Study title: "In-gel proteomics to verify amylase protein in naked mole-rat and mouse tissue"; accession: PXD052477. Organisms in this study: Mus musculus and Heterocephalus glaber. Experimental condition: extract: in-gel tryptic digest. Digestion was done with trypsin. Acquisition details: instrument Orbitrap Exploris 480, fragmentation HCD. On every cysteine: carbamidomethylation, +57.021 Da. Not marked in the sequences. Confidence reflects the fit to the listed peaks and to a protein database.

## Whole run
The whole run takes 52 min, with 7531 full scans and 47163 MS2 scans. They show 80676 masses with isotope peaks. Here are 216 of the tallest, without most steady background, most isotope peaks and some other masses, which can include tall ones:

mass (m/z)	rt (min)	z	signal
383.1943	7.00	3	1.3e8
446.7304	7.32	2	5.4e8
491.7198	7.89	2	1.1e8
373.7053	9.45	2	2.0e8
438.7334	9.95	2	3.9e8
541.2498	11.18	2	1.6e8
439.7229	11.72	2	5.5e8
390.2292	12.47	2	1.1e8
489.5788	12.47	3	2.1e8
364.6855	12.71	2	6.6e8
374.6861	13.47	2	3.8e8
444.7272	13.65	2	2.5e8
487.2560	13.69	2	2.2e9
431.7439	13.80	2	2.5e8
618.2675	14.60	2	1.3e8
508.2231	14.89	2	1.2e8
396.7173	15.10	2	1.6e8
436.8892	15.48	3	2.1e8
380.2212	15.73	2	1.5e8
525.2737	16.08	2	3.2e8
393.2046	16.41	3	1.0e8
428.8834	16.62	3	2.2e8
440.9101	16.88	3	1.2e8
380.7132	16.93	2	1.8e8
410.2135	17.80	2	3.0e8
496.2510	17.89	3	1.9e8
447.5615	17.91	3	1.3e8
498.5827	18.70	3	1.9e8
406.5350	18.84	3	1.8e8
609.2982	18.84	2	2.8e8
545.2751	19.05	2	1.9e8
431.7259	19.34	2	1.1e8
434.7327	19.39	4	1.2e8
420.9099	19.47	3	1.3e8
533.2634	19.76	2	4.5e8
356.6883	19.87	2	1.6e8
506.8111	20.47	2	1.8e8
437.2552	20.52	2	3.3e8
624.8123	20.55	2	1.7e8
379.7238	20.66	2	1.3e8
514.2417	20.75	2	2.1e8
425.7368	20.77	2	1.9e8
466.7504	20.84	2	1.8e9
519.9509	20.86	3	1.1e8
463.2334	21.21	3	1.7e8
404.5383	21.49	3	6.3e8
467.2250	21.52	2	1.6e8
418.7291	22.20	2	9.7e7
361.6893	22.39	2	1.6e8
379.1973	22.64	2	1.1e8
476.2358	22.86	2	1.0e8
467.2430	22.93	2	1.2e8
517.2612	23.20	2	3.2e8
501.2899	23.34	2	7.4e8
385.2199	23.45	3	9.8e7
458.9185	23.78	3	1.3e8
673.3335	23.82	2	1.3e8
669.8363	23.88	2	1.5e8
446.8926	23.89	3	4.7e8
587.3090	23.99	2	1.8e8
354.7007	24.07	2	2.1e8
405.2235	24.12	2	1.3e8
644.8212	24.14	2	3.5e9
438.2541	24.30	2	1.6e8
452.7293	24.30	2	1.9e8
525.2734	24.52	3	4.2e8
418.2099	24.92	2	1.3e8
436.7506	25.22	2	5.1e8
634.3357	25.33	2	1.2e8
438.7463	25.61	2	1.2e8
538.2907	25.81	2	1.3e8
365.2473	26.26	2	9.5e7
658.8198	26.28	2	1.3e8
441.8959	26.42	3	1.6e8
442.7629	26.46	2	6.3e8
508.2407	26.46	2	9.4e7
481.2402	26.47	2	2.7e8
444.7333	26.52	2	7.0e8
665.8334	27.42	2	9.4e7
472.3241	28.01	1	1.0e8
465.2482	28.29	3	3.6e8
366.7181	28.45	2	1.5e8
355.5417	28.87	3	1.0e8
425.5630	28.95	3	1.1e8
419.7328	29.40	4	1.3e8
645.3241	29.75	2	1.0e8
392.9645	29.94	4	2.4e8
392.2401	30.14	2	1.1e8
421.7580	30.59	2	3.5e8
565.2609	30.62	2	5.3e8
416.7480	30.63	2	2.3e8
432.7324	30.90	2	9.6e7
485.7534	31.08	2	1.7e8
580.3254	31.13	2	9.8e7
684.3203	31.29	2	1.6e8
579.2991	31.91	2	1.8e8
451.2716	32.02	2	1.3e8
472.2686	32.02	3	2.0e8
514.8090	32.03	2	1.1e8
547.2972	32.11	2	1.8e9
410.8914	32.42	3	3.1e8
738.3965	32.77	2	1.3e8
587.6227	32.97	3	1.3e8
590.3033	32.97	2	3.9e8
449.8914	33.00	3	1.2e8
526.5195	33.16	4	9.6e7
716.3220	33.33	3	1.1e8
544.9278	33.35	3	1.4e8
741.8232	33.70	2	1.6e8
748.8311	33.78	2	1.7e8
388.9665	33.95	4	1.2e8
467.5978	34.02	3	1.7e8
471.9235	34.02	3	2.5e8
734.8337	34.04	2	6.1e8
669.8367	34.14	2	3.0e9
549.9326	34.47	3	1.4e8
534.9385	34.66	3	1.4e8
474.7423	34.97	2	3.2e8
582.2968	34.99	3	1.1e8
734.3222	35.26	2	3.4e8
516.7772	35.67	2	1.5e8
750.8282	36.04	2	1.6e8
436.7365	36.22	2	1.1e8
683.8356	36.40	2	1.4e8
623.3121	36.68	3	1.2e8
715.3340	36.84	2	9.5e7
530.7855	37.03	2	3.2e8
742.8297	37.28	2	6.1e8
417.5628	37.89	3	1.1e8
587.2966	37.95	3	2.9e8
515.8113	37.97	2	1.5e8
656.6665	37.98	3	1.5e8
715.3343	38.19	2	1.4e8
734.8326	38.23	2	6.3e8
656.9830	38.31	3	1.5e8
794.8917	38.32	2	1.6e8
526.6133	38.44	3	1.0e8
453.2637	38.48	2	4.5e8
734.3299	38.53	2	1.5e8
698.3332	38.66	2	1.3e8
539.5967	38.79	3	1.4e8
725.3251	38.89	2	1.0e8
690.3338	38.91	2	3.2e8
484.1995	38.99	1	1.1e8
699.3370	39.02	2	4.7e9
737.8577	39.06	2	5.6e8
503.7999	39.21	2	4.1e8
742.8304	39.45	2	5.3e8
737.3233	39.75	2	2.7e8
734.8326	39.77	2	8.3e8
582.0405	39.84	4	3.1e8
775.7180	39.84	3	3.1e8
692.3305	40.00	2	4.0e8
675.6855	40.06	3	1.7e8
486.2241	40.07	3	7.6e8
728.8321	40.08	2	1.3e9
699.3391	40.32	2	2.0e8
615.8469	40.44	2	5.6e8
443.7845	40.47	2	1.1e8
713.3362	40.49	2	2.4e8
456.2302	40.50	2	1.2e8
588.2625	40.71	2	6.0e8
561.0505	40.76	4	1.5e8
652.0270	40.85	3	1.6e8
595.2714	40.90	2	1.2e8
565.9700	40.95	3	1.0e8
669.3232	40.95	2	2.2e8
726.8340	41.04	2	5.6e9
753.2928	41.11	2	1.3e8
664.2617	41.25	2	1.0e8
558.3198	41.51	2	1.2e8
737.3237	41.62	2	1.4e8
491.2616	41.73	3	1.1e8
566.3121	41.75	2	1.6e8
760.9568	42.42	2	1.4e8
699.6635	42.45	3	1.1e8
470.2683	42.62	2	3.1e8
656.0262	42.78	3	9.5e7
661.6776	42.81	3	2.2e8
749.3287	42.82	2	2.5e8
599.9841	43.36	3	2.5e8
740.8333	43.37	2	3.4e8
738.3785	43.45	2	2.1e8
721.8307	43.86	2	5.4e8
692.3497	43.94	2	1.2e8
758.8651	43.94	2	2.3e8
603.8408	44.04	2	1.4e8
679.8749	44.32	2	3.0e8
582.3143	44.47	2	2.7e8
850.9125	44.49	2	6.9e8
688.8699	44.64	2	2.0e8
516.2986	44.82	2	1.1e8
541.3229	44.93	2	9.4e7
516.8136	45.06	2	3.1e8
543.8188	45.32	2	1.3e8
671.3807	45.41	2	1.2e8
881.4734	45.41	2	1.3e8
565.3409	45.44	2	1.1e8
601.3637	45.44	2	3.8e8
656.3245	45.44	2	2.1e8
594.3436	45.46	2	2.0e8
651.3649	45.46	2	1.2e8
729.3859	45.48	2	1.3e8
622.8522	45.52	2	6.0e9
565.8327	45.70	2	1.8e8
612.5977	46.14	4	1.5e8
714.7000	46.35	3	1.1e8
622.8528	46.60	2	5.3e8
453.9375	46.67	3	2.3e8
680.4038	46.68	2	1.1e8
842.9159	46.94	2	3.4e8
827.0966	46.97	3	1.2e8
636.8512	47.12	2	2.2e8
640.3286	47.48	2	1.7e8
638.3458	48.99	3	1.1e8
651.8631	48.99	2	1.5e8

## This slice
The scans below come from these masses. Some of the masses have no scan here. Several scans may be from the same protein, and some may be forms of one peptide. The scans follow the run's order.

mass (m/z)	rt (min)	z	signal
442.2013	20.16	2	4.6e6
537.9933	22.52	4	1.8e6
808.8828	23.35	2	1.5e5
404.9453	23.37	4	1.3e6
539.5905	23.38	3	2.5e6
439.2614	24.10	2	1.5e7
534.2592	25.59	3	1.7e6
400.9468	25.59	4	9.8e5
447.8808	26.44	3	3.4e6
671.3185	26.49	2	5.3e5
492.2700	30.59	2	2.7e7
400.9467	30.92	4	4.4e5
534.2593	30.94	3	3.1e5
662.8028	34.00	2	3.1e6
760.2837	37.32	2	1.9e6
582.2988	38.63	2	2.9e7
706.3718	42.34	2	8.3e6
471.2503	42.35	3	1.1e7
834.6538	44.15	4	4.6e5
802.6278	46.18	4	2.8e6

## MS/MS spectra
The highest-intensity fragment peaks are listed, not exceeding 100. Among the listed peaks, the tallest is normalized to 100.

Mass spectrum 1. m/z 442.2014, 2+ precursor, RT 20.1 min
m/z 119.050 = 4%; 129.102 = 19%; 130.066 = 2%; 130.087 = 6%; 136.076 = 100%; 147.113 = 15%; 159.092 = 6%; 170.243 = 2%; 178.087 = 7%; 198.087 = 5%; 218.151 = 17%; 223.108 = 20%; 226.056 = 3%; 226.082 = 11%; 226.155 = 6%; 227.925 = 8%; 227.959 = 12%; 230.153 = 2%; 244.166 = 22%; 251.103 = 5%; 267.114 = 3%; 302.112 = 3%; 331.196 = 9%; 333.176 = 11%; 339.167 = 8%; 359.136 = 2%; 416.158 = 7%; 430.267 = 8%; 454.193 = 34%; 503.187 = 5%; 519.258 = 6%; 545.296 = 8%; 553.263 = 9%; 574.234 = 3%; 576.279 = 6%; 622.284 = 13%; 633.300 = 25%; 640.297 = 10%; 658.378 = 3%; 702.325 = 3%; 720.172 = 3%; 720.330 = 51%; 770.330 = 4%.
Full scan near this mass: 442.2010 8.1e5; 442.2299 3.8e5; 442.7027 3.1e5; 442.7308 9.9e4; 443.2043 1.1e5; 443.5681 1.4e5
Interpreted peaks:
129.102,y1-H2O
130.087,y1-NH3
136.076,Imm-Y
147.113,y1
159.092,Imm-W
218.151,y2
223.108,a2
251.103,b2
302.112,WD internal
333.176,y3
359.136,GWD internal
416.158,GGWD internal
519.258,y4
576.279,y5
633.300,y6
702.325,y7-H2O
720.330,y7
Candidates, best first: {"YSGGWDAK": 0.99}
From: 17-beta-hydroxysteroid dehydrogenase type 6 (HSD17B6, G5BB63, Heterocephalus glaber)

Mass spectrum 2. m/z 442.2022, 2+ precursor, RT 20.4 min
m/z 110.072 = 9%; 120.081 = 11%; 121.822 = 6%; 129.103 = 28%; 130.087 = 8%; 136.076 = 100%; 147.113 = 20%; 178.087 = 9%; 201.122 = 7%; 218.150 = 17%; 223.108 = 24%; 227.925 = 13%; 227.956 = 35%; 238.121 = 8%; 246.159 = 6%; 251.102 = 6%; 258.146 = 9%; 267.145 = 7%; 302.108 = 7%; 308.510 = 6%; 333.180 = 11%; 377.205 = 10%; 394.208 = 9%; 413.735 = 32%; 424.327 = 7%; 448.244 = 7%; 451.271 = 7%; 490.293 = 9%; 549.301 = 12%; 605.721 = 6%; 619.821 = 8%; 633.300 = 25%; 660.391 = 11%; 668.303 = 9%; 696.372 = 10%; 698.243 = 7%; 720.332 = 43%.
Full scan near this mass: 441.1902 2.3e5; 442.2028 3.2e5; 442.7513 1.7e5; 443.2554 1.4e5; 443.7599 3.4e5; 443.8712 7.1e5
The same precursor as scan 1 and at about the same time. Shared peaks include scan 1's b2, y1, y2, y3, y6 and y7.
Interpreted peaks:
129.103,y1-H2O
130.087,y1-NH3
136.076,Imm-Y
147.113,y1
201.122,y2-NH3
218.150,y2
223.108,a2
251.102,b2
333.180,y3
633.300,y6
720.332,y7
Candidates, best first: {"YSGGWDAK": 0.99}
From: 17-beta-hydroxysteroid dehydrogenase type 6 (HSD17B6, G5BB63, Heterocephalus glaber)

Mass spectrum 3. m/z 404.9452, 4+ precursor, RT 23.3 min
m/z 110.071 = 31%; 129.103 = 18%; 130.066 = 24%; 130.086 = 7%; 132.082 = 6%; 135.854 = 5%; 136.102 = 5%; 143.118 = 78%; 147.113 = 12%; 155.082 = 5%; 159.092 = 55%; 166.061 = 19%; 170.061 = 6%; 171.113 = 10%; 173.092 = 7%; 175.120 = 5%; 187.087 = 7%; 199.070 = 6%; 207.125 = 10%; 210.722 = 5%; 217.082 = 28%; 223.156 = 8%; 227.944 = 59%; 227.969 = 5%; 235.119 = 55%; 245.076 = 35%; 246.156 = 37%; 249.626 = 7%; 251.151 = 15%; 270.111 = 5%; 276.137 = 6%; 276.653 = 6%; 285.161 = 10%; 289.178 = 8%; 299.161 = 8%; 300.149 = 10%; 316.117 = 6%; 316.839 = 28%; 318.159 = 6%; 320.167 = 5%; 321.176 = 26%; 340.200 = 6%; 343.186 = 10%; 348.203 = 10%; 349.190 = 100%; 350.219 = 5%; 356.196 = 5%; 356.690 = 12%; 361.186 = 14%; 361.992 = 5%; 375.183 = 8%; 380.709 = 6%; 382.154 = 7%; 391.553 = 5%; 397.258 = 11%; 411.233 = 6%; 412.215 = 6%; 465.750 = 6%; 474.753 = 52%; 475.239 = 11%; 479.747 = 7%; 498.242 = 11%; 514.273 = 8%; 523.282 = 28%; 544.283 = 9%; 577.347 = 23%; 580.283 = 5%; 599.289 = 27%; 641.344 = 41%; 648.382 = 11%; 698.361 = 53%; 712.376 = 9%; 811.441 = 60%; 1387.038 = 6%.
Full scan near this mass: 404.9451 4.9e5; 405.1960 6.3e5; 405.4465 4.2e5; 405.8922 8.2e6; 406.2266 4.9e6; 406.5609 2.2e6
Interpreted peaks:
110.071,Imm-H
129.103,y1-H2O
130.086,y1-NH3
147.113,y1
159.092,Imm-W
276.137,b2
289.178,y5-CH4SO++
321.176,y5++
340.200,b3-CH4SO
356.690,y6++
397.258,y3
411.233,b4-CH4SO
412.215,y7-H2O++
475.239,b4
544.283,y4
577.347,y5-CH4SO
641.344,y5
648.382,y6-CH4SO
712.376,y6
Candidates, best first: {"M[Oxidation]KQAWDEAPM[Oxidation]HIK": 0.99}
From: 17-beta-hydroxysteroid dehydrogenase type 6 (HSD17B6, G5BB63, Heterocephalus glaber)
Likely interfering peptide: GIPHLVTHDAR/3 at m/z 405.89, with b2 171.113, y1 175.120, y2 246.156, y3 361.186, y4 498.242, y5 599.289, y6 698.361, y7 811.441

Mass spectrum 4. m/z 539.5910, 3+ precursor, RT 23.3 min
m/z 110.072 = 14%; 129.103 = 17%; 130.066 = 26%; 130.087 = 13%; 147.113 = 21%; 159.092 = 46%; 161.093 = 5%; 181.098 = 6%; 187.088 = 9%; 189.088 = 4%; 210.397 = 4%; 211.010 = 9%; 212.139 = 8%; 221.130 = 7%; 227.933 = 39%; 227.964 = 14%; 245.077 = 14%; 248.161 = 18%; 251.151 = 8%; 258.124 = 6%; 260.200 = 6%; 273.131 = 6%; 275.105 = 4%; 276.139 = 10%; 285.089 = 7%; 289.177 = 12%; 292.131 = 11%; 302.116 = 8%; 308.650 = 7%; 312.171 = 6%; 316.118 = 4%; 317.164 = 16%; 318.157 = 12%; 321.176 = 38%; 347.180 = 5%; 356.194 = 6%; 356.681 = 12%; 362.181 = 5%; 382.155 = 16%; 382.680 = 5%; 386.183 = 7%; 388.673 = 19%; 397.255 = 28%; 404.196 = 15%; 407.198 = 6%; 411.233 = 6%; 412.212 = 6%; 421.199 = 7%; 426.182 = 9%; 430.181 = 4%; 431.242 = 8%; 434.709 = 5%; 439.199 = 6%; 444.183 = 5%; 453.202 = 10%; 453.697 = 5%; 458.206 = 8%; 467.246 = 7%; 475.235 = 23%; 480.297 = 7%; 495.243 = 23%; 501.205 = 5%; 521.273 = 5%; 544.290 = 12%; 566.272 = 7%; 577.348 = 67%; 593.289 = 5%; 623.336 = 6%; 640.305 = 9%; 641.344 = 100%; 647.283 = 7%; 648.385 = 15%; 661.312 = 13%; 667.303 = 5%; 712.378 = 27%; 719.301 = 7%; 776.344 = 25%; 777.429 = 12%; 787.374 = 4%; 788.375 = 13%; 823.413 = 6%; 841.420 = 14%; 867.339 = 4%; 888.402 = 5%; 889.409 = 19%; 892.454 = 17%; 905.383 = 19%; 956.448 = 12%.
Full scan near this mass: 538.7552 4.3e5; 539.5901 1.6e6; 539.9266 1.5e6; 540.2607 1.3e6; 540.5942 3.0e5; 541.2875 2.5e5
Same neutral mass as scan 3, in a different charge state and at about the same time. Recurring here: that scan's b2, b4, y1, y3, y4, y5, y5++ and y6.
Interpreted peaks:
110.072,Imm-H
129.103,y1-H2O
130.087,y1-NH3
147.113,y1
159.092,Imm-W
212.139,b2-CH4SO
245.077,DE internal
251.151,HI internal
258.124,b2-H2O
260.200,y2
276.139,b2
289.177,y5-CH4SO++
302.116,WD internal
321.176,y5++
382.155,PM[Oxidation]H internal
386.183,b3-H2O
388.673,b6++
397.255,y3
404.196,b3
411.233,b4-CH4SO
412.212,y7-H2O++
444.183,b7-H2O++
453.202,b7++
458.206,b4-NH3
475.235,b4
544.290,y4
577.348,y5-CH4SO
641.344,y5
648.385,y6-CH4SO
661.312,b5
712.378,y6
776.344,b6
777.429,y7-CH4SO
823.413,y7-H2O
841.420,y7
892.454,y8-CH4SO
905.383,b7
956.448,y8
Candidates, best first: {"M[Oxidation]KQAWDEAPM[Oxidation]HIK": 0.99}
From: 17-beta-hydroxysteroid dehydrogenase type 6 (HSD17B6, G5BB63, Heterocephalus glaber)

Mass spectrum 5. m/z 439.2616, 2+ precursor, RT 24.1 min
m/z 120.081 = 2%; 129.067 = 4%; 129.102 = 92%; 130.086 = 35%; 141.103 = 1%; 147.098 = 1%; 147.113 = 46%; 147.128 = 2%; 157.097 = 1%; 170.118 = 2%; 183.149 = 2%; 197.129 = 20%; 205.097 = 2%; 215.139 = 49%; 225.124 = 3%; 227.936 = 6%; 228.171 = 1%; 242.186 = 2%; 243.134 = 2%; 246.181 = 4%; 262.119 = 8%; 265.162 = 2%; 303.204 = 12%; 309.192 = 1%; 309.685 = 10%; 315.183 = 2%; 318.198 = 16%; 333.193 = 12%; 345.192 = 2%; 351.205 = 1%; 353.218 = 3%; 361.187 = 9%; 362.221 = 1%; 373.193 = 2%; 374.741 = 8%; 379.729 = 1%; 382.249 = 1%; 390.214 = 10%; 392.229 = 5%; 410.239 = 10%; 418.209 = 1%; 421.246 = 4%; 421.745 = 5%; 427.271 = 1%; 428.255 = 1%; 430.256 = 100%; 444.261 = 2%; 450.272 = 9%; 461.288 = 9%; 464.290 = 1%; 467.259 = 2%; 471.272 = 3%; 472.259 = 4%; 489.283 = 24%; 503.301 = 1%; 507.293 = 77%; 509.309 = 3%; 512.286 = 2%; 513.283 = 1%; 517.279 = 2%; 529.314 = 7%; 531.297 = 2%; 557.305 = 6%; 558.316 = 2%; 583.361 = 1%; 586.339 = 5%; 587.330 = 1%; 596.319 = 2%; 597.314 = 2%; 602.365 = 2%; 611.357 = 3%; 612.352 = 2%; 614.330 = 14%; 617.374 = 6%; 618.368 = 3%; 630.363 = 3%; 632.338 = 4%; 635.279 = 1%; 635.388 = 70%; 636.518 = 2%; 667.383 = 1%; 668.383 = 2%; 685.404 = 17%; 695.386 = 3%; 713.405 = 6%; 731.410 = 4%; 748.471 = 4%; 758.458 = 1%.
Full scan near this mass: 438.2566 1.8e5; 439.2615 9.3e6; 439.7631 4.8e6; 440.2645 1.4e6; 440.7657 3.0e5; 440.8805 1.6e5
Interpreted peaks:
120.081,Imm-F
129.102,y1-H2O
130.086,y1-NH3
147.113,y1
157.097,GV internal
205.097,GF internal
215.139,a2
225.124,b2-H2O
228.171,y2-H2O
242.186,IK internal
243.134,b2
246.181,y2
262.119,GFG internal
303.204,y3
309.685,y6-NH3++
318.198,y6++
333.193,KGF internal
353.218,b3-H2O
361.187,GFGV internal
374.741,y7++
390.214,KGFG internal
410.239,b4-H2O
428.255,b4
430.256,prec-H2O++
450.272,y4
507.293,y5
557.305,b5-H2O
614.330,b6-H2O
618.368,y6-NH3
632.338,b6
635.388,y6
713.405,b7-H2O
731.410,b7
748.471,y7
Candidates, best first: {"EIKGFGVK": 0.99}
From: 17-beta-hydroxysteroid dehydrogenase type 6 (HSD17B6, G5BB63, Heterocephalus glaber)

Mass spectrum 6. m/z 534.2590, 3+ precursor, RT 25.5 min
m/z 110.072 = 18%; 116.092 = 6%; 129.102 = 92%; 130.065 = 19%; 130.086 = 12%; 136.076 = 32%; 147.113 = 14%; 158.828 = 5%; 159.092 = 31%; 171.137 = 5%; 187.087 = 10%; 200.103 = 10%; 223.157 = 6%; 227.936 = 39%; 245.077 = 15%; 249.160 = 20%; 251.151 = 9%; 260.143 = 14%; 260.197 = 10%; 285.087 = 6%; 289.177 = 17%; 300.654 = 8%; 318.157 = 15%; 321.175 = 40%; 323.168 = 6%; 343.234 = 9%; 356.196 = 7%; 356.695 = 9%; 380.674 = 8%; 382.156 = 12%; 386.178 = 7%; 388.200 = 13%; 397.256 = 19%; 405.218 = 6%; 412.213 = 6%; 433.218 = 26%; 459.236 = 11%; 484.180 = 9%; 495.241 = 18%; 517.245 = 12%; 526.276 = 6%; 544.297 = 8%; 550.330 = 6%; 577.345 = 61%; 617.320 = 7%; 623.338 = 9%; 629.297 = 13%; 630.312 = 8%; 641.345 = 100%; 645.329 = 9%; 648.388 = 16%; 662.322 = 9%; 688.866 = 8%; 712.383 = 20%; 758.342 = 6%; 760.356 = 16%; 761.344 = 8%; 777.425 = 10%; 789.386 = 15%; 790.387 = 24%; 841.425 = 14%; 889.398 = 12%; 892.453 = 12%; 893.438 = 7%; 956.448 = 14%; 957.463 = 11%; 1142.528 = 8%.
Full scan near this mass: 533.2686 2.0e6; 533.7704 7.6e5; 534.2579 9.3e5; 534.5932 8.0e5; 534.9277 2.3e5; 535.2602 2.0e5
Relative to scan 4, this peptide measures about 16.00 Da lighter. Shared peaks include scan 4's y2, y3, y4, y5, y5++, y6, y7 and y8. Moved by the same mass: that scan's b2 to 260.143, b3 to 388.200, b4 to 459.236, b5 to 645.329, b6 to 760.356.
Interpreted peaks:
110.072,Imm-H
129.102,y1-H2O
130.086,y1-NH3
147.113,y1
159.092,Imm-W
260.143,b2
260.197,y2
289.177,y5-CH4SO++
321.175,y5++
323.168,b5++
356.695,y6++
380.674,b6++
382.156,PM[Oxidation]H internal
388.200,b3
397.256,y3
412.213,y7-H2O++
459.236,b4
495.241,PM[Oxidation]HI internal
544.297,y4
577.345,y5-CH4SO
617.320,a5
641.345,y5
645.329,b5
648.388,y6-CH4SO
662.322,y11-H2O++
712.383,y6
760.356,b6
777.425,y7-CH4SO
841.425,y7
889.398,b7
892.453,y8-CH4SO
956.448,y8
1142.528,y9
Candidates, best first: {"MKQAWDEAPM[Oxidation]HIK": 0.99}
From: 17-beta-hydroxysteroid dehydrogenase type 6 (HSD17B6, G5BB63, Heterocephalus glaber)

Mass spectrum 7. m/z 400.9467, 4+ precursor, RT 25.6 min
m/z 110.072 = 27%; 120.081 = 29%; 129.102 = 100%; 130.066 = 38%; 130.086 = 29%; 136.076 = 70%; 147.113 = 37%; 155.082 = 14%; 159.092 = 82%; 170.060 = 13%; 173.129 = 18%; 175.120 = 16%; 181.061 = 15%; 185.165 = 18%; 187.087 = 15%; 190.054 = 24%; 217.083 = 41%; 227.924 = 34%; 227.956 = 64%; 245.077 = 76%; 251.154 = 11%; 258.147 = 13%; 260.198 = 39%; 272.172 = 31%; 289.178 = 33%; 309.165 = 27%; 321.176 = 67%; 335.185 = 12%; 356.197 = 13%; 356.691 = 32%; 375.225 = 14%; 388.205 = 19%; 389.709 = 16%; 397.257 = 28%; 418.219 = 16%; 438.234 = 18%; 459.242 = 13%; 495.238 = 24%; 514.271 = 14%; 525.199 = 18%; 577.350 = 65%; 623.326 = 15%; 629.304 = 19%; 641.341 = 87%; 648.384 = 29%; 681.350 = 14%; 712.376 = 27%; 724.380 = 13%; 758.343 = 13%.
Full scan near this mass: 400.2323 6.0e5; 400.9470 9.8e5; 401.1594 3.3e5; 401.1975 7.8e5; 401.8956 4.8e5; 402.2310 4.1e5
The same neutral mass as scan 6, at another charge and at about the same time. Shared peaks include scan 6's b4, y1, y2, y3, y5, y5++, y6 and y6++.
Interpreted peaks:
110.072,Imm-H
129.102,y1-H2O
130.086,y1-NH3
147.113,y1
159.092,Imm-W
260.198,y2
289.178,y5-CH4SO++
321.176,y5++
356.691,y6++
388.205,b3
397.257,y3
459.242,b4
495.238,PM[Oxidation]HI internal
577.350,y5-CH4SO
641.341,y5
648.384,y6-CH4SO
712.376,y6
Candidates, best first: {"MKQAWDEAPM[Oxidation]HIK": 0.99}
From: 17-beta-hydroxysteroid dehydrogenase type 6 (HSD17B6, G5BB63, Heterocephalus glaber)

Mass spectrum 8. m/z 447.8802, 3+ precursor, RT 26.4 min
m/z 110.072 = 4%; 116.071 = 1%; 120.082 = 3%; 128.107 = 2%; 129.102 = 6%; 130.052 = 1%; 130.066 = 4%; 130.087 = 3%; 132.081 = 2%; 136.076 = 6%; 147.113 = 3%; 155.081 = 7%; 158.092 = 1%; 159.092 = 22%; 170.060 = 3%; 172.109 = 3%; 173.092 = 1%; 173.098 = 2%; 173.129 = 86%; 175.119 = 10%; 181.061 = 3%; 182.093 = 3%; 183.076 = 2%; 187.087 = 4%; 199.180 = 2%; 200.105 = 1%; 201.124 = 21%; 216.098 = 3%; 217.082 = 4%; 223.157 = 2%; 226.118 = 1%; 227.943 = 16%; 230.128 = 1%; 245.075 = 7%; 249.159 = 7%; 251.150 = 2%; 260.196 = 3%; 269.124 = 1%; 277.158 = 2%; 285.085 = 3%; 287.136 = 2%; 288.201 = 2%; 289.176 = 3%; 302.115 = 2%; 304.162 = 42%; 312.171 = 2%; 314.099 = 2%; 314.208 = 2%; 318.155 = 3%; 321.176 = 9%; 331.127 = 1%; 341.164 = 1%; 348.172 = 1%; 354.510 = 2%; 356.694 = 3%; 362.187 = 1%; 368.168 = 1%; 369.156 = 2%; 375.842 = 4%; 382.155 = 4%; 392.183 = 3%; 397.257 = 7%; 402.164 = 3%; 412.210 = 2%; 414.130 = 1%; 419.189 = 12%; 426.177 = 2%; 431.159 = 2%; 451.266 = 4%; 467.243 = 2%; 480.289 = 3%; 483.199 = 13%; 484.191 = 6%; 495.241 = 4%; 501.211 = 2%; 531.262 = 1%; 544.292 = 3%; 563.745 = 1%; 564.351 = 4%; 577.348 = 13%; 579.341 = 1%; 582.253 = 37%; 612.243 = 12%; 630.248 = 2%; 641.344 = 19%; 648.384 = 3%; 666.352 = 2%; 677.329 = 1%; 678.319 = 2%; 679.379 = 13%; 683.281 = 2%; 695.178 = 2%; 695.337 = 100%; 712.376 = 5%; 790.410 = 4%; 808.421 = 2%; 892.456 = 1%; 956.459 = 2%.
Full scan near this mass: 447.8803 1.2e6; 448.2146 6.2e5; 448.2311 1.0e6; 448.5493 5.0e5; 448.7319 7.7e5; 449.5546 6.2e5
Against scan 6, this peptide measures about 259.14 Da lighter. The peaks in common include that scan's y2, y3, y4, y5, y5++, y6, y6++ and y8. Shifted by that mass: scan 6's b4 to 200.105 (b2 here), b6 to 501.211 (b4 here), b7 to 630.248 (b5 here).
Interpreted peaks:
110.072,Imm-H
129.102,y1-H2O
130.087,y1-NH3
147.113,y1
159.092,Imm-W
172.109,a2
182.093,b2-H2O
183.076,b2-NH3
200.105,b2
260.196,y2
289.176,y5-CH4SO++
321.176,y5++
356.694,y6++
368.168,b3-H2O
369.156,b3-NH3
382.155,PM[Oxidation]H internal
397.257,y3
412.210,y7-H2O++
431.159,WDE internal
483.199,b4-H2O
484.191,b4-NH3
495.241,PM[Oxidation]HI internal
501.211,b4
544.292,y4
577.348,y5-CH4SO
612.243,b5-H2O
630.248,b5
641.344,y5
648.384,y6-CH4SO
683.281,b6-H2O
712.376,y6
892.456,y8-CH4SO
956.459,y8
Candidates, best first: {"QAWDEAPM[Oxidation]HIK": 0.99}
From: 17-beta-hydroxysteroid dehydrogenase type 6 (HSD17B6, G5BB63, Heterocephalus glaber)
Likely interfering peptide: SILYDER/2 at m/z 448.23, with y1 175.119, b2 201.124, y2 304.162, b3 314.208, y3 419.189, y4 582.253, y5 695.337, y6 808.421

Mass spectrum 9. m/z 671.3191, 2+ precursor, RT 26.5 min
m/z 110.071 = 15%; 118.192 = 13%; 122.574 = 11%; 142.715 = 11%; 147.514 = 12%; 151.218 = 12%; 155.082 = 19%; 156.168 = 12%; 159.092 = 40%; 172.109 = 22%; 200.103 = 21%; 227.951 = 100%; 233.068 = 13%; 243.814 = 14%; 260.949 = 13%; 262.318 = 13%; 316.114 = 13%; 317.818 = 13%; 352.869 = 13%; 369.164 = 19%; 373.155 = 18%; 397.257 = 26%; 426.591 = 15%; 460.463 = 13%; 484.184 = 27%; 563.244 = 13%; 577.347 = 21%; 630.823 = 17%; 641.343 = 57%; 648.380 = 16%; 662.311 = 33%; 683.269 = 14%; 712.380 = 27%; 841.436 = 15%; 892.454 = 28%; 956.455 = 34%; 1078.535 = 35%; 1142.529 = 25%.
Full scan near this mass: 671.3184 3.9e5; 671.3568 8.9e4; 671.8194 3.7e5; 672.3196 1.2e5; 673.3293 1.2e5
The same neutral mass as scan 8, at another charge and at about the same time. Shared peaks include that scan's b2, y3, y5, y6 and y8.
Interpreted peaks:
110.071,Imm-H
159.092,Imm-W
172.109,a2
200.103,b2
316.114,DEA internal
397.257,y3
484.184,b4-NH3
563.244,y9-NH3++
577.347,y5-CH4SO
641.343,y5
648.380,y6-CH4SO
662.311,prec-H2O++
683.269,b6-H2O
712.380,y6
841.436,y7
892.454,y8-CH4SO
956.455,y8
1078.535,y9-CH4SO
1142.529,y9
Candidates, best first: {"QAWDEAPM[Oxidation]HIK": 0.99}
From: 17-beta-hydroxysteroid dehydrogenase type 6 (HSD17B6, G5BB63, Heterocephalus glaber)

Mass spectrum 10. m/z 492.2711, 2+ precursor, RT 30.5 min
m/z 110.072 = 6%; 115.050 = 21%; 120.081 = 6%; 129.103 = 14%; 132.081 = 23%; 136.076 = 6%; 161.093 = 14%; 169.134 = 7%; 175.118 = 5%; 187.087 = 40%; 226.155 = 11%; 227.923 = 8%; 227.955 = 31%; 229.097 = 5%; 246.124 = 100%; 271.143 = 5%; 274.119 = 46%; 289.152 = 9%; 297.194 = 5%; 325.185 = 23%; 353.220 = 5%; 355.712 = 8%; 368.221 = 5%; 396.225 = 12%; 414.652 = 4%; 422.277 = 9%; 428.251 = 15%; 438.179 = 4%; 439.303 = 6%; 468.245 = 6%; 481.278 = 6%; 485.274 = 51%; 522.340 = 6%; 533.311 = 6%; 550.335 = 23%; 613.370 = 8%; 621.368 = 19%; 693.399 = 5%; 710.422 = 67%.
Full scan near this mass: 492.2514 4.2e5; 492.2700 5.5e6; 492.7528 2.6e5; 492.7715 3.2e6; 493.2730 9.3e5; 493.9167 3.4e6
Interpreted peaks:
161.093,y2
226.155,PK internal
246.124,a2
271.143,y3-H2O
274.119,b2
289.152,y3
355.712,y7++
396.225,PVQA internal
422.277,PKPV internal
468.245,y5-NH3
485.274,y5
550.335,PKPVQ internal
613.370,y6
693.399,y7-NH3
710.422,y7
Candidates, best first: {"SWPKPVQAA": 0.98}
From: 17-beta-hydroxysteroid dehydrogenase type 6 (HSD17B6, G5BB63, Heterocephalus glaber)

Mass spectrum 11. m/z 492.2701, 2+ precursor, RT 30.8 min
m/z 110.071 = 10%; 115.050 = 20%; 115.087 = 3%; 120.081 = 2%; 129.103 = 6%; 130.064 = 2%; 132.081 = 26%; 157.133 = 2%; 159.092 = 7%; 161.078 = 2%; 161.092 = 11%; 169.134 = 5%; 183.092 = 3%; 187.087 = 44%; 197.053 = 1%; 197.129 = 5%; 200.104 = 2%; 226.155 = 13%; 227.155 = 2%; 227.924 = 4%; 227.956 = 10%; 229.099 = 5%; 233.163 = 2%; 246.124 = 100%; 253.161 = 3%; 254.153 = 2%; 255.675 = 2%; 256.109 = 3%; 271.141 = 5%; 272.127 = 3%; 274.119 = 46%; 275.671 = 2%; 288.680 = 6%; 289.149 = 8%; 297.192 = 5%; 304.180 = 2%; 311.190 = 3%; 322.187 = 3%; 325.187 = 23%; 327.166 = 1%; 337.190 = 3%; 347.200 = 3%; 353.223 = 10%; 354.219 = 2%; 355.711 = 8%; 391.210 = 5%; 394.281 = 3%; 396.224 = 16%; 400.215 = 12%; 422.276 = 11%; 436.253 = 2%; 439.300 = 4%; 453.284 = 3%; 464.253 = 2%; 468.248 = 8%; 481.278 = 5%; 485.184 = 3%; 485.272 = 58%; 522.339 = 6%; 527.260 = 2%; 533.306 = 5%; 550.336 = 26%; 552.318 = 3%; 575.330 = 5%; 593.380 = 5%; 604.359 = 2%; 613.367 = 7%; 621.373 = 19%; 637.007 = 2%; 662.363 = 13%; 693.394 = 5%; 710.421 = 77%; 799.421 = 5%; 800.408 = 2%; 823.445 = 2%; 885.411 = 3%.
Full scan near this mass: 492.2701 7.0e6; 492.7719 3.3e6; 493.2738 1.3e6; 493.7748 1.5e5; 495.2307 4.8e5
Same precursor as scan 10 and at about the same time. The peaks in common include that scan's b2, y2, y3, y5, y6, y7 and y7++.
Interpreted peaks:
159.092,Imm-W
161.092,y2
169.134,PV-CO internal
197.129,PV internal
200.104,QA internal
226.155,PK internal
246.124,a2
256.109,b2-H2O
271.141,y3-H2O
272.127,y3-NH3
274.119,b2
289.149,y3
325.187,PVQ internal
347.200,y7-NH3++
355.711,y7++
396.224,PVQA internal
422.276,PKPV internal
453.284,KPVQ internal
468.248,y5-NH3
485.272,y5
550.336,PKPVQ internal
613.367,y6
621.373,PKPVQA internal
693.394,y7-NH3
710.421,y7
823.445,b7
Candidates, best first: {"SWPKPVQAA": 0.99}
From: 17-beta-hydroxysteroid dehydrogenase type 6 (HSD17B6, G5BB63, Heterocephalus glaber)

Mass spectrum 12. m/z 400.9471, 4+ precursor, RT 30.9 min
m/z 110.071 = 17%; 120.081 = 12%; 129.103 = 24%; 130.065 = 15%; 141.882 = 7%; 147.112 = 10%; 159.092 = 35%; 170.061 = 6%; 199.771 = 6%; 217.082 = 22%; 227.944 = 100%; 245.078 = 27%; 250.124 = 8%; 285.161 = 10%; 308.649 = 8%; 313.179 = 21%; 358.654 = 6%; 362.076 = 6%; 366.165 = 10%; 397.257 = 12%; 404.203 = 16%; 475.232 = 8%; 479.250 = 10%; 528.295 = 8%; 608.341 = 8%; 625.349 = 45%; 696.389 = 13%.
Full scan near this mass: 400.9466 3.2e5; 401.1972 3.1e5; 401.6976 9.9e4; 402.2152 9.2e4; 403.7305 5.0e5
Relative to scan 4, the neutral mass is about 15.99 Da lighter. Shared peaks include scan 4's b3, b4, y1 and y3. Shifted by that mass, divided by the ion's charge: scan 4's y4 to 528.295, y5 to 625.349, y5++ to 313.179, y6 to 696.389.
Interpreted peaks:
110.071,Imm-H
129.103,y1-H2O
147.112,y1
159.092,Imm-W
313.179,y5++
397.257,y3
404.203,b3
475.232,b4
528.295,y4
625.349,y5
696.389,y6
Candidates, best first: {"M[Oxidation]KQAWDEAPMHIK": 0.99}
From: 17-beta-hydroxysteroid dehydrogenase type 6 (HSD17B6, G5BB63, Heterocephalus glaber)

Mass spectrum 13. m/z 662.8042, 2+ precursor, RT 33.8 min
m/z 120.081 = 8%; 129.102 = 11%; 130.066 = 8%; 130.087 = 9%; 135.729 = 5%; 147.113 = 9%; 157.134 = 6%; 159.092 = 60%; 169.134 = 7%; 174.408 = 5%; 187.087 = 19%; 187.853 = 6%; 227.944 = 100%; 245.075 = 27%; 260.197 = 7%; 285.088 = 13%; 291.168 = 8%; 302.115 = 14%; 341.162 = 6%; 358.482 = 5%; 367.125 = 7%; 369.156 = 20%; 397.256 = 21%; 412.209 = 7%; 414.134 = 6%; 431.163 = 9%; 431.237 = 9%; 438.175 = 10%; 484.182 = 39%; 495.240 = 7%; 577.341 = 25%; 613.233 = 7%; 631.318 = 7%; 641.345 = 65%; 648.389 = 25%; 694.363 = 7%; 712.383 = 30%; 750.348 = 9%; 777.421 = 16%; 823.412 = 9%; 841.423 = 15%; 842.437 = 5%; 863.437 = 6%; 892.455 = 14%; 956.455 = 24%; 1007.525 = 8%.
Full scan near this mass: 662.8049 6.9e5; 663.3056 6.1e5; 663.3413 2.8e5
Against scan 8, the neutral mass is about 17.02 Da lighter. The peaks in common include scan 8's y1, y2, y3, y5, y6 and y8. Shifted by that mass: that scan's b4 to 484.182, b5 to 613.233.
Interpreted peaks:
129.102,y1-H2O
130.087,y1-NH3
147.113,y1
159.092,Imm-W
245.075,DE internal
260.197,y2
302.115,WD internal
341.162,a3
369.156,b3
397.256,y3
412.209,y7-H2O++
484.182,b4
495.240,PM[Oxidation]HI internal
613.233,b5
641.345,y5
712.383,y6
823.412,y7-H2O
841.423,y7
892.455,y8-CH4SO
956.455,y8
Candidates, best first: {"[Gln->pyro-Glu]-QAWDEAPM[Oxidation]HIK": 0.99}
From: 17-beta-hydroxysteroid dehydrogenase type 6 (HSD17B6, G5BB63, Heterocephalus glaber)

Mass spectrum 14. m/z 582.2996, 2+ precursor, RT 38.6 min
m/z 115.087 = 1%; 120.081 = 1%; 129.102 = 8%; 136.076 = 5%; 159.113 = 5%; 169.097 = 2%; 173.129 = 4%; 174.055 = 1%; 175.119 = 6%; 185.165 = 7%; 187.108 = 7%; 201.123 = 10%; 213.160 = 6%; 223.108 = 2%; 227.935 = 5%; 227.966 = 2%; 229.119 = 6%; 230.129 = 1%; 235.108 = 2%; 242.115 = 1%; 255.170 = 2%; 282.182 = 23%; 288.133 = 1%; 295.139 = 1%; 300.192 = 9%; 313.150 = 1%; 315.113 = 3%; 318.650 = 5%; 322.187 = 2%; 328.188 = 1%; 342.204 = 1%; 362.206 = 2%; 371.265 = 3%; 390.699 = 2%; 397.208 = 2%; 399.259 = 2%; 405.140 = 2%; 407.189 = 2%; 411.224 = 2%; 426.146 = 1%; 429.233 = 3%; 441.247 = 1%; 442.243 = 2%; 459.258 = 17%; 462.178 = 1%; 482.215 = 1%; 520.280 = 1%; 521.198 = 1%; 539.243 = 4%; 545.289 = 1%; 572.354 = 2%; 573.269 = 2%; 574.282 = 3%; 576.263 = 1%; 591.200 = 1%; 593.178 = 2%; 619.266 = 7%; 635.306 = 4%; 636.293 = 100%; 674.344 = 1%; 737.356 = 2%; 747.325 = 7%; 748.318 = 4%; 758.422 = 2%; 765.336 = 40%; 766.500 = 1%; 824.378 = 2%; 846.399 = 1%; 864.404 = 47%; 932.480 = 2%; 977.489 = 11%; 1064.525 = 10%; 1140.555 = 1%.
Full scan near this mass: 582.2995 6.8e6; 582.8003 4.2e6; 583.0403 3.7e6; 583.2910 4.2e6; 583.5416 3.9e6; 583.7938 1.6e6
Interpreted peaks:
120.081,Imm-F
159.113,a2
169.097,b2-H2O
173.129,SI-CO internal
175.119,y1
185.165,IV-CO internal
187.108,b2
201.123,SI internal
213.160,IV internal
229.119,VE internal
282.182,b3-H2O
300.192,b3
315.113,PGC internal
318.650,y5++
322.187,y2
342.204,IVE internal
371.265,a4
399.259,b4
429.233,SIVE internal
462.178,PGCF internal
482.215,y3
539.243,y4
619.266,y5-NH3
636.293,y5
747.325,y6-H2O
765.336,y6
846.399,y7-H2O
864.404,y7
977.489,y8
1064.525,y9
Candidates, best first: {"VSIVEPGCFR": 0.99}
From: 17-beta-hydroxysteroid dehydrogenase type 6 (HSD17B6, G5BB63, Heterocephalus glaber)

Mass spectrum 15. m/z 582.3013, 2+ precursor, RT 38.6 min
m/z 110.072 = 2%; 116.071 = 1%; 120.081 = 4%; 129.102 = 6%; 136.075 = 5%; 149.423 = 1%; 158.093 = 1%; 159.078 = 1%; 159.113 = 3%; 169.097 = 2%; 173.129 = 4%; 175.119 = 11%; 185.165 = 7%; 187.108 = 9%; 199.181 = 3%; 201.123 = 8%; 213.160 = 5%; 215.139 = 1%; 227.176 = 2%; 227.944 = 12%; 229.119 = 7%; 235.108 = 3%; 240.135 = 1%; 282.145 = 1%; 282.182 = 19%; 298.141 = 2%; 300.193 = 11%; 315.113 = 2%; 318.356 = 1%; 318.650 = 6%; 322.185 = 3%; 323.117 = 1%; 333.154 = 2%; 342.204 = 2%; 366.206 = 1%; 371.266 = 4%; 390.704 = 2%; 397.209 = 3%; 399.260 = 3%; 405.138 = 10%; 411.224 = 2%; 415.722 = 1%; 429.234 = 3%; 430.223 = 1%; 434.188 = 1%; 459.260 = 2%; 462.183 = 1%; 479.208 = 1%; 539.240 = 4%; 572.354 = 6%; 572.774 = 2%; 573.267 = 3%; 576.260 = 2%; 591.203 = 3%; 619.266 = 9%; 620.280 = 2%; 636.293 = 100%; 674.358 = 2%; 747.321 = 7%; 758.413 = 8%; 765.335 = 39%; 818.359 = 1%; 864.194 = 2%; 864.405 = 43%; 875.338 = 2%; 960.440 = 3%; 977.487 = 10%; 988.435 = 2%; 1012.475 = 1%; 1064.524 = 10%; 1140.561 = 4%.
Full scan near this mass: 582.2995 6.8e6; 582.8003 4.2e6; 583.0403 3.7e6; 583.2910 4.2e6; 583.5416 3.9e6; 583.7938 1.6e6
The same precursor as scan 14 and at about the same time. The peaks in common include scan 14's y2, y4, y5, y5++, y6, y7, y8 and y9.
Interpreted peaks:
120.081,Imm-F
158.093,y1-NH3
159.113,a2
169.097,b2-H2O
173.129,SI-CO internal
175.119,y1
185.165,IV-CO internal
187.108,b2
201.123,SI internal
213.160,IV internal
229.119,VE internal
282.182,b3-H2O
300.193,b3
315.113,PGC internal
318.650,y5++
322.185,y2
342.204,IVE internal
371.266,a4
399.260,b4
429.234,SIVE internal
462.183,PGCF internal
539.240,y4
619.266,y5-NH3
636.293,y5
747.321,y6-H2O
765.335,y6
864.405,y7
977.487,y8
1064.524,y9
Candidates, best first: {"VSIVEPGCFR": 0.99}
From: 17-beta-hydroxysteroid dehydrogenase type 6 (HSD17B6, G5BB63, Heterocephalus glaber)

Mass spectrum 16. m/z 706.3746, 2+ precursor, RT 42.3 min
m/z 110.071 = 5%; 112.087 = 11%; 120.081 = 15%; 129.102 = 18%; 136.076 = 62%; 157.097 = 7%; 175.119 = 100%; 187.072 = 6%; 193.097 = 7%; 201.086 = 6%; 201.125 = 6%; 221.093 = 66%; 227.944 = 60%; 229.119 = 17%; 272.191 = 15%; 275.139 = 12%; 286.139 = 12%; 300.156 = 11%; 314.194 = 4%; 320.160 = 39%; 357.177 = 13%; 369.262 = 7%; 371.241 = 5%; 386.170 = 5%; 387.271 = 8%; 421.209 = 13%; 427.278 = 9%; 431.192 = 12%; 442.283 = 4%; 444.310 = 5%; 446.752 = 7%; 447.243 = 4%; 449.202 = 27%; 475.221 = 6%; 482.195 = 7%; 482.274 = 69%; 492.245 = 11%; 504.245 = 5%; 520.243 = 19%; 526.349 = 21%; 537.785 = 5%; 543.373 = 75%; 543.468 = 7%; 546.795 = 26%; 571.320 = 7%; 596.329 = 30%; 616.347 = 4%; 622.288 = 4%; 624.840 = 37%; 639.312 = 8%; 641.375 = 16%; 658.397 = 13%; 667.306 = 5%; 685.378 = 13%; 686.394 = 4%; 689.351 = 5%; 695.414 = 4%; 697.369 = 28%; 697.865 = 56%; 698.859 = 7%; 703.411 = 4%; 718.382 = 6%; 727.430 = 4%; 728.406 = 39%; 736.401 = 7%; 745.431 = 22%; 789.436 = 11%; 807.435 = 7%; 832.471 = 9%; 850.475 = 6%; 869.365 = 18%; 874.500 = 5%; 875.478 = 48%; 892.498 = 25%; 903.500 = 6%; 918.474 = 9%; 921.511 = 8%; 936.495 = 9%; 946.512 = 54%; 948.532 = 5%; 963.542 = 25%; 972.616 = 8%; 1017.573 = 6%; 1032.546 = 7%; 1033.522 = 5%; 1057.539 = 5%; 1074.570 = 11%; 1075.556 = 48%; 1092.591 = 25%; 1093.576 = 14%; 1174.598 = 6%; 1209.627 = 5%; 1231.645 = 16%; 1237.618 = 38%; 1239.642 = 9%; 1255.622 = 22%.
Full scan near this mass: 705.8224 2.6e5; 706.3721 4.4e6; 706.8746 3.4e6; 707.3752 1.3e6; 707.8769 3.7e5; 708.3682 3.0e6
Interpreted peaks:
112.087,Imm-R-NH3
120.081,Imm-F
129.102,GV-CO internal
136.076,Imm-Y
157.097,GV internal
175.119,y1
193.097,a2
201.086,EA internal
201.125,VE-CO internal
221.093,b2
229.119,VE internal
286.139,GVE internal
300.156,VEA internal
314.194,y2-NH3
320.160,b3
357.177,GVEA internal
369.262,VLR internal
421.209,a4
427.278,y3-NH3
431.192,b4-H2O
444.310,y3
446.752,y7++
449.202,b4
482.274,y8++
492.245,a5
520.243,b5
526.349,y4-NH3
537.785,y9-H2O++
543.373,y4
546.795,y9++
596.329,y10++
624.840,y11++
639.312,a6
641.375,y5-NH3
658.397,y5
667.306,b6
697.369,prec-H2O++
697.865,prec-NH3++
727.430,y6-H2O
728.406,y6-NH3
745.431,y6
869.365,b8
874.500,y7-H2O
875.478,y7-NH3
892.498,y7
946.512,y8-NH3
963.542,y8
1074.570,y9-H2O
1075.556,y9-NH3
1092.591,y9
1209.627,a11
1231.645,y11-NH3
1237.618,b11
Candidates, best first: {"YGVEAFSDVLRR": 0.99}
From: 17-beta-hydroxysteroid dehydrogenase type 6 (HSD17B6, G5BB63, Heterocephalus glaber)

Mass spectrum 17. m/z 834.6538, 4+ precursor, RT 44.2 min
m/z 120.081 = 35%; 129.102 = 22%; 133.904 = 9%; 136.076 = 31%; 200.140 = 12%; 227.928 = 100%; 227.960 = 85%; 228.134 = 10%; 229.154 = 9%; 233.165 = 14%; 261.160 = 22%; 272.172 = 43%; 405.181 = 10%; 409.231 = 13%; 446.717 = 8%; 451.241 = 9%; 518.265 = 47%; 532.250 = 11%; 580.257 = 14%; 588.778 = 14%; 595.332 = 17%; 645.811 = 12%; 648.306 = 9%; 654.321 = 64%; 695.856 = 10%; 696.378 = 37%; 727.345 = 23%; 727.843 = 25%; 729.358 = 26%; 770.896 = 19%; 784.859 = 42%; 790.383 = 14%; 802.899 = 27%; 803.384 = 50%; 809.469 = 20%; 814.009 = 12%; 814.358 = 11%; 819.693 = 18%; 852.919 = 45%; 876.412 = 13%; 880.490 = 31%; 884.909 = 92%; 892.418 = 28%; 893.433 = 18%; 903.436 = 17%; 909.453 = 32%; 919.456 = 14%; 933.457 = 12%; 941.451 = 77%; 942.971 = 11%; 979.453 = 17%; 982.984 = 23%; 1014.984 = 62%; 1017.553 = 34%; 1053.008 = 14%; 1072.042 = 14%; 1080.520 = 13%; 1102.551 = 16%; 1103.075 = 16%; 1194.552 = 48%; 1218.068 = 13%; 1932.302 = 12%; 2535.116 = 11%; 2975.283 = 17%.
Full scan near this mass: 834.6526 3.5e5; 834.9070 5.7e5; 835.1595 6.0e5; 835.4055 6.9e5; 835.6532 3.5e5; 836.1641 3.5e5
Interpreted peaks:
120.081,Imm-F
136.076,Imm-Y
200.140,NL-CO internal
228.134,NL internal
233.165,LF-CO internal
261.160,LF internal
272.172,y2
405.181,b3
409.231,y3
446.717,b7++
518.265,b4
532.250,b9-NH3++
588.778,b10-H2O++
595.332,y5
645.811,b11-NH3++
654.321,b11++
696.378,y6
727.345,y12++
727.843,b12++
729.358,b6
784.859,y13++
809.469,y7
876.412,y15-NH3++
880.490,y8
884.909,y15++
892.418,b7
909.453,y16-CH4SO++
933.457,b16-NH3++
941.451,y16++
979.453,b8
982.984,y17-CH4SO++
1014.984,y17++
1017.553,y9
1080.520,b9
1194.552,b10
Candidates, best first: {"KEM[Oxidation]LPNYSTNLFLVTDCM[Oxidation]EHALTSVHPR": 0.99}
From: 17-beta-hydroxysteroid dehydrogenase type 6 (HSD17B6, G5BB63, Heterocephalus glaber)

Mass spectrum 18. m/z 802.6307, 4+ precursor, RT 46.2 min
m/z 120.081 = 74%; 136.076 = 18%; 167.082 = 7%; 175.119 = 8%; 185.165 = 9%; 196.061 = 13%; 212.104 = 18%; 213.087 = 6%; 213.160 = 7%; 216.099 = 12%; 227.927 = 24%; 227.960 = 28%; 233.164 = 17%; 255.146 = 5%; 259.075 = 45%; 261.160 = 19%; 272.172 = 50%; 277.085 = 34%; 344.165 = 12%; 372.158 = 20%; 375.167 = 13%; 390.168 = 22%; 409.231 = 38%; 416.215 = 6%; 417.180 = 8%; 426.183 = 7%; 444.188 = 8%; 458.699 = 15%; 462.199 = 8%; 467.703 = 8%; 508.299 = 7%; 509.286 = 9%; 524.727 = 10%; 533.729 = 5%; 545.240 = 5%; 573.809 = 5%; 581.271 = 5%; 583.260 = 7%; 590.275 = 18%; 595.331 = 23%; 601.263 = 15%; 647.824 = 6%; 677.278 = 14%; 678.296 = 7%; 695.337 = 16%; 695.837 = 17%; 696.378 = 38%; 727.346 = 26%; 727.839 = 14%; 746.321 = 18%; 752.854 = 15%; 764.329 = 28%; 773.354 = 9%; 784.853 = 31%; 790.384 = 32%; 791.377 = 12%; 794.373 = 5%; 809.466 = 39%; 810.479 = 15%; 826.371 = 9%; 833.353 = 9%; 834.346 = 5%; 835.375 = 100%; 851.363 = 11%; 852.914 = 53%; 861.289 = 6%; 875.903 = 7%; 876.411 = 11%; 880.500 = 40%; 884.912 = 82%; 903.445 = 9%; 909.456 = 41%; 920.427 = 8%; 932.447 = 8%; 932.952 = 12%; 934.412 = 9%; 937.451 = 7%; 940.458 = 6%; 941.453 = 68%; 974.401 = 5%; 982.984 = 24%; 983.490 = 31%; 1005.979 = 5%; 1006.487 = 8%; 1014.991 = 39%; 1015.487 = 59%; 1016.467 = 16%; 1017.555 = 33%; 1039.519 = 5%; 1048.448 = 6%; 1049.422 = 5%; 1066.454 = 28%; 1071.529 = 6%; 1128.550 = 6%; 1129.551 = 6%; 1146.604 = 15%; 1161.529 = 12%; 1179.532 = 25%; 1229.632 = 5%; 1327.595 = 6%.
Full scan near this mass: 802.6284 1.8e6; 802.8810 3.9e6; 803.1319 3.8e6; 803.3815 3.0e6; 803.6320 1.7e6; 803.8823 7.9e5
Relative to scan 17, this peptide measures about 128.09 Da lighter. The peaks in common include scan 17's y7, y8, y9, y12++, y13++, y15++, y16++ and y17++. Moved by the same mass: scan 17's b3 to 277.085 (b2 here), b4 to 390.168 (b3 here), b6 to 601.263 (b5 here), b7 to 764.329 (b6 here), b8 to 851.363 (b7 here).
Interpreted peaks:
120.081,Imm-F
136.076,Imm-Y
175.119,y1
185.165,LV-CO internal
212.104,PN internal
213.087,b2-CH4SO
213.160,LV internal
216.099,TN internal
233.164,LF-CO internal
255.146,y2-NH3
259.075,b2-H2O
261.160,LF internal
272.172,y2
277.085,b2
372.158,b3-H2O
375.167,PNY internal
390.168,b3
409.231,y3
416.215,STNL internal
462.199,PNYS internal
508.299,y4
509.286,y9++
573.809,y10++
583.260,b5-H2O
590.275,y15+++
595.331,y5
601.263,b5
695.337,y12-CH4SO++
695.837,y12-CH4SO++ isotope
696.378,y6
727.346,y12++
746.321,b6-H2O
752.854,y13-CH4SO++
764.329,b6
784.853,y13++
809.466,y7
826.371,y14-H2O++
833.353,b7-H2O
835.375,y14++
851.363,b7
852.914,y15-CH4SO++
875.903,y15-H2O++
876.411,y15-H2O++ isotope
880.500,y8
884.912,y15++
909.456,y16-CH4SO++
932.447,y16-H2O++
932.952,y16-H2O++ isotope
941.453,y16++
982.984,y17-CH4SO++
983.490,y17-CH4SO++ isotope
1005.979,y17-H2O++
1006.487,y17-H2O++ isotope
1014.991,y17++
1015.487,y17++ isotope
1017.555,y9
1048.448,b9-H2O
1049.422,b9-NH3
1066.454,b9
1071.529,y18++
1128.550,y19++
1146.604,y10
1161.529,b10-H2O
1179.532,b10
1229.632,y11-CH4SO
Candidates, best first: {"EM[Oxidation]LPNYSTNLFLVTDCM[Oxidation]EHALTSVHPR": 0.99}
From: 17-beta-hydroxysteroid dehydrogenase type 6 (HSD17B6, G5BB63, Heterocephalus glaber)

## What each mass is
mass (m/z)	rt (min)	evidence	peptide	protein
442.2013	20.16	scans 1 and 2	YSGGWDAK	HSD17B6
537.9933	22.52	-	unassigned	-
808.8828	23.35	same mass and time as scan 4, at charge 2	M[Oxidation]KQAWDEAPM[Oxidation]HIK	HSD17B6
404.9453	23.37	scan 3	M[Oxidation]KQAWDEAPM[Oxidation]HIK	HSD17B6
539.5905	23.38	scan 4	M[Oxidation]KQAWDEAPM[Oxidation]HIK	HSD17B6
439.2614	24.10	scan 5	EIKGFGVK	HSD17B6
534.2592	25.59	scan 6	MKQAWDEAPM[Oxidation]HIK	HSD17B6
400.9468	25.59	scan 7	MKQAWDEAPM[Oxidation]HIK	HSD17B6
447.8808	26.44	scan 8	QAWDEAPM[Oxidation]HIK	HSD17B6
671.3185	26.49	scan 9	QAWDEAPM[Oxidation]HIK	HSD17B6
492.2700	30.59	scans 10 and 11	SWPKPVQAA	HSD17B6
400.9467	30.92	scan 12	M[Oxidation]KQAWDEAPMHIK	HSD17B6
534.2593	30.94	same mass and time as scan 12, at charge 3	M[Oxidation]KQAWDEAPMHIK	HSD17B6
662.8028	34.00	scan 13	[Gln->pyro-Glu]-QAWDEAPM[Oxidation]HIK	HSD17B6
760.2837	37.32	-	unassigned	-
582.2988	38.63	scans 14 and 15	VSIVEPGCFR	HSD17B6
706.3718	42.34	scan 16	YGVEAFSDVLRR	HSD17B6
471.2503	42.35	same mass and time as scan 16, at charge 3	YGVEAFSDVLRR	HSD17B6
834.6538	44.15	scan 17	KEM[Oxidation]LPNYSTNLFLVTDCM[Oxidation]EHALTSVHPR	HSD17B6
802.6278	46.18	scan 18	EM[Oxidation]LPNYSTNLFLVTDCM[Oxidation]EHALTSVHPR	HSD17B6

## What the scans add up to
- Scans 1, 2, 3, 4, 5, 6, 7, 8, 9, 10, 11, 12, 13, 14, 15, 16, 17 and 18: 9 peptides of 17-beta-hydroxysteroid dehydrogenase type 6 (HSD17B6, G5BB63, Heterocephalus glaber). These scans cover residues 181-210, 223-235, 251-278, 281-288 and 309-317 of its 317 residues.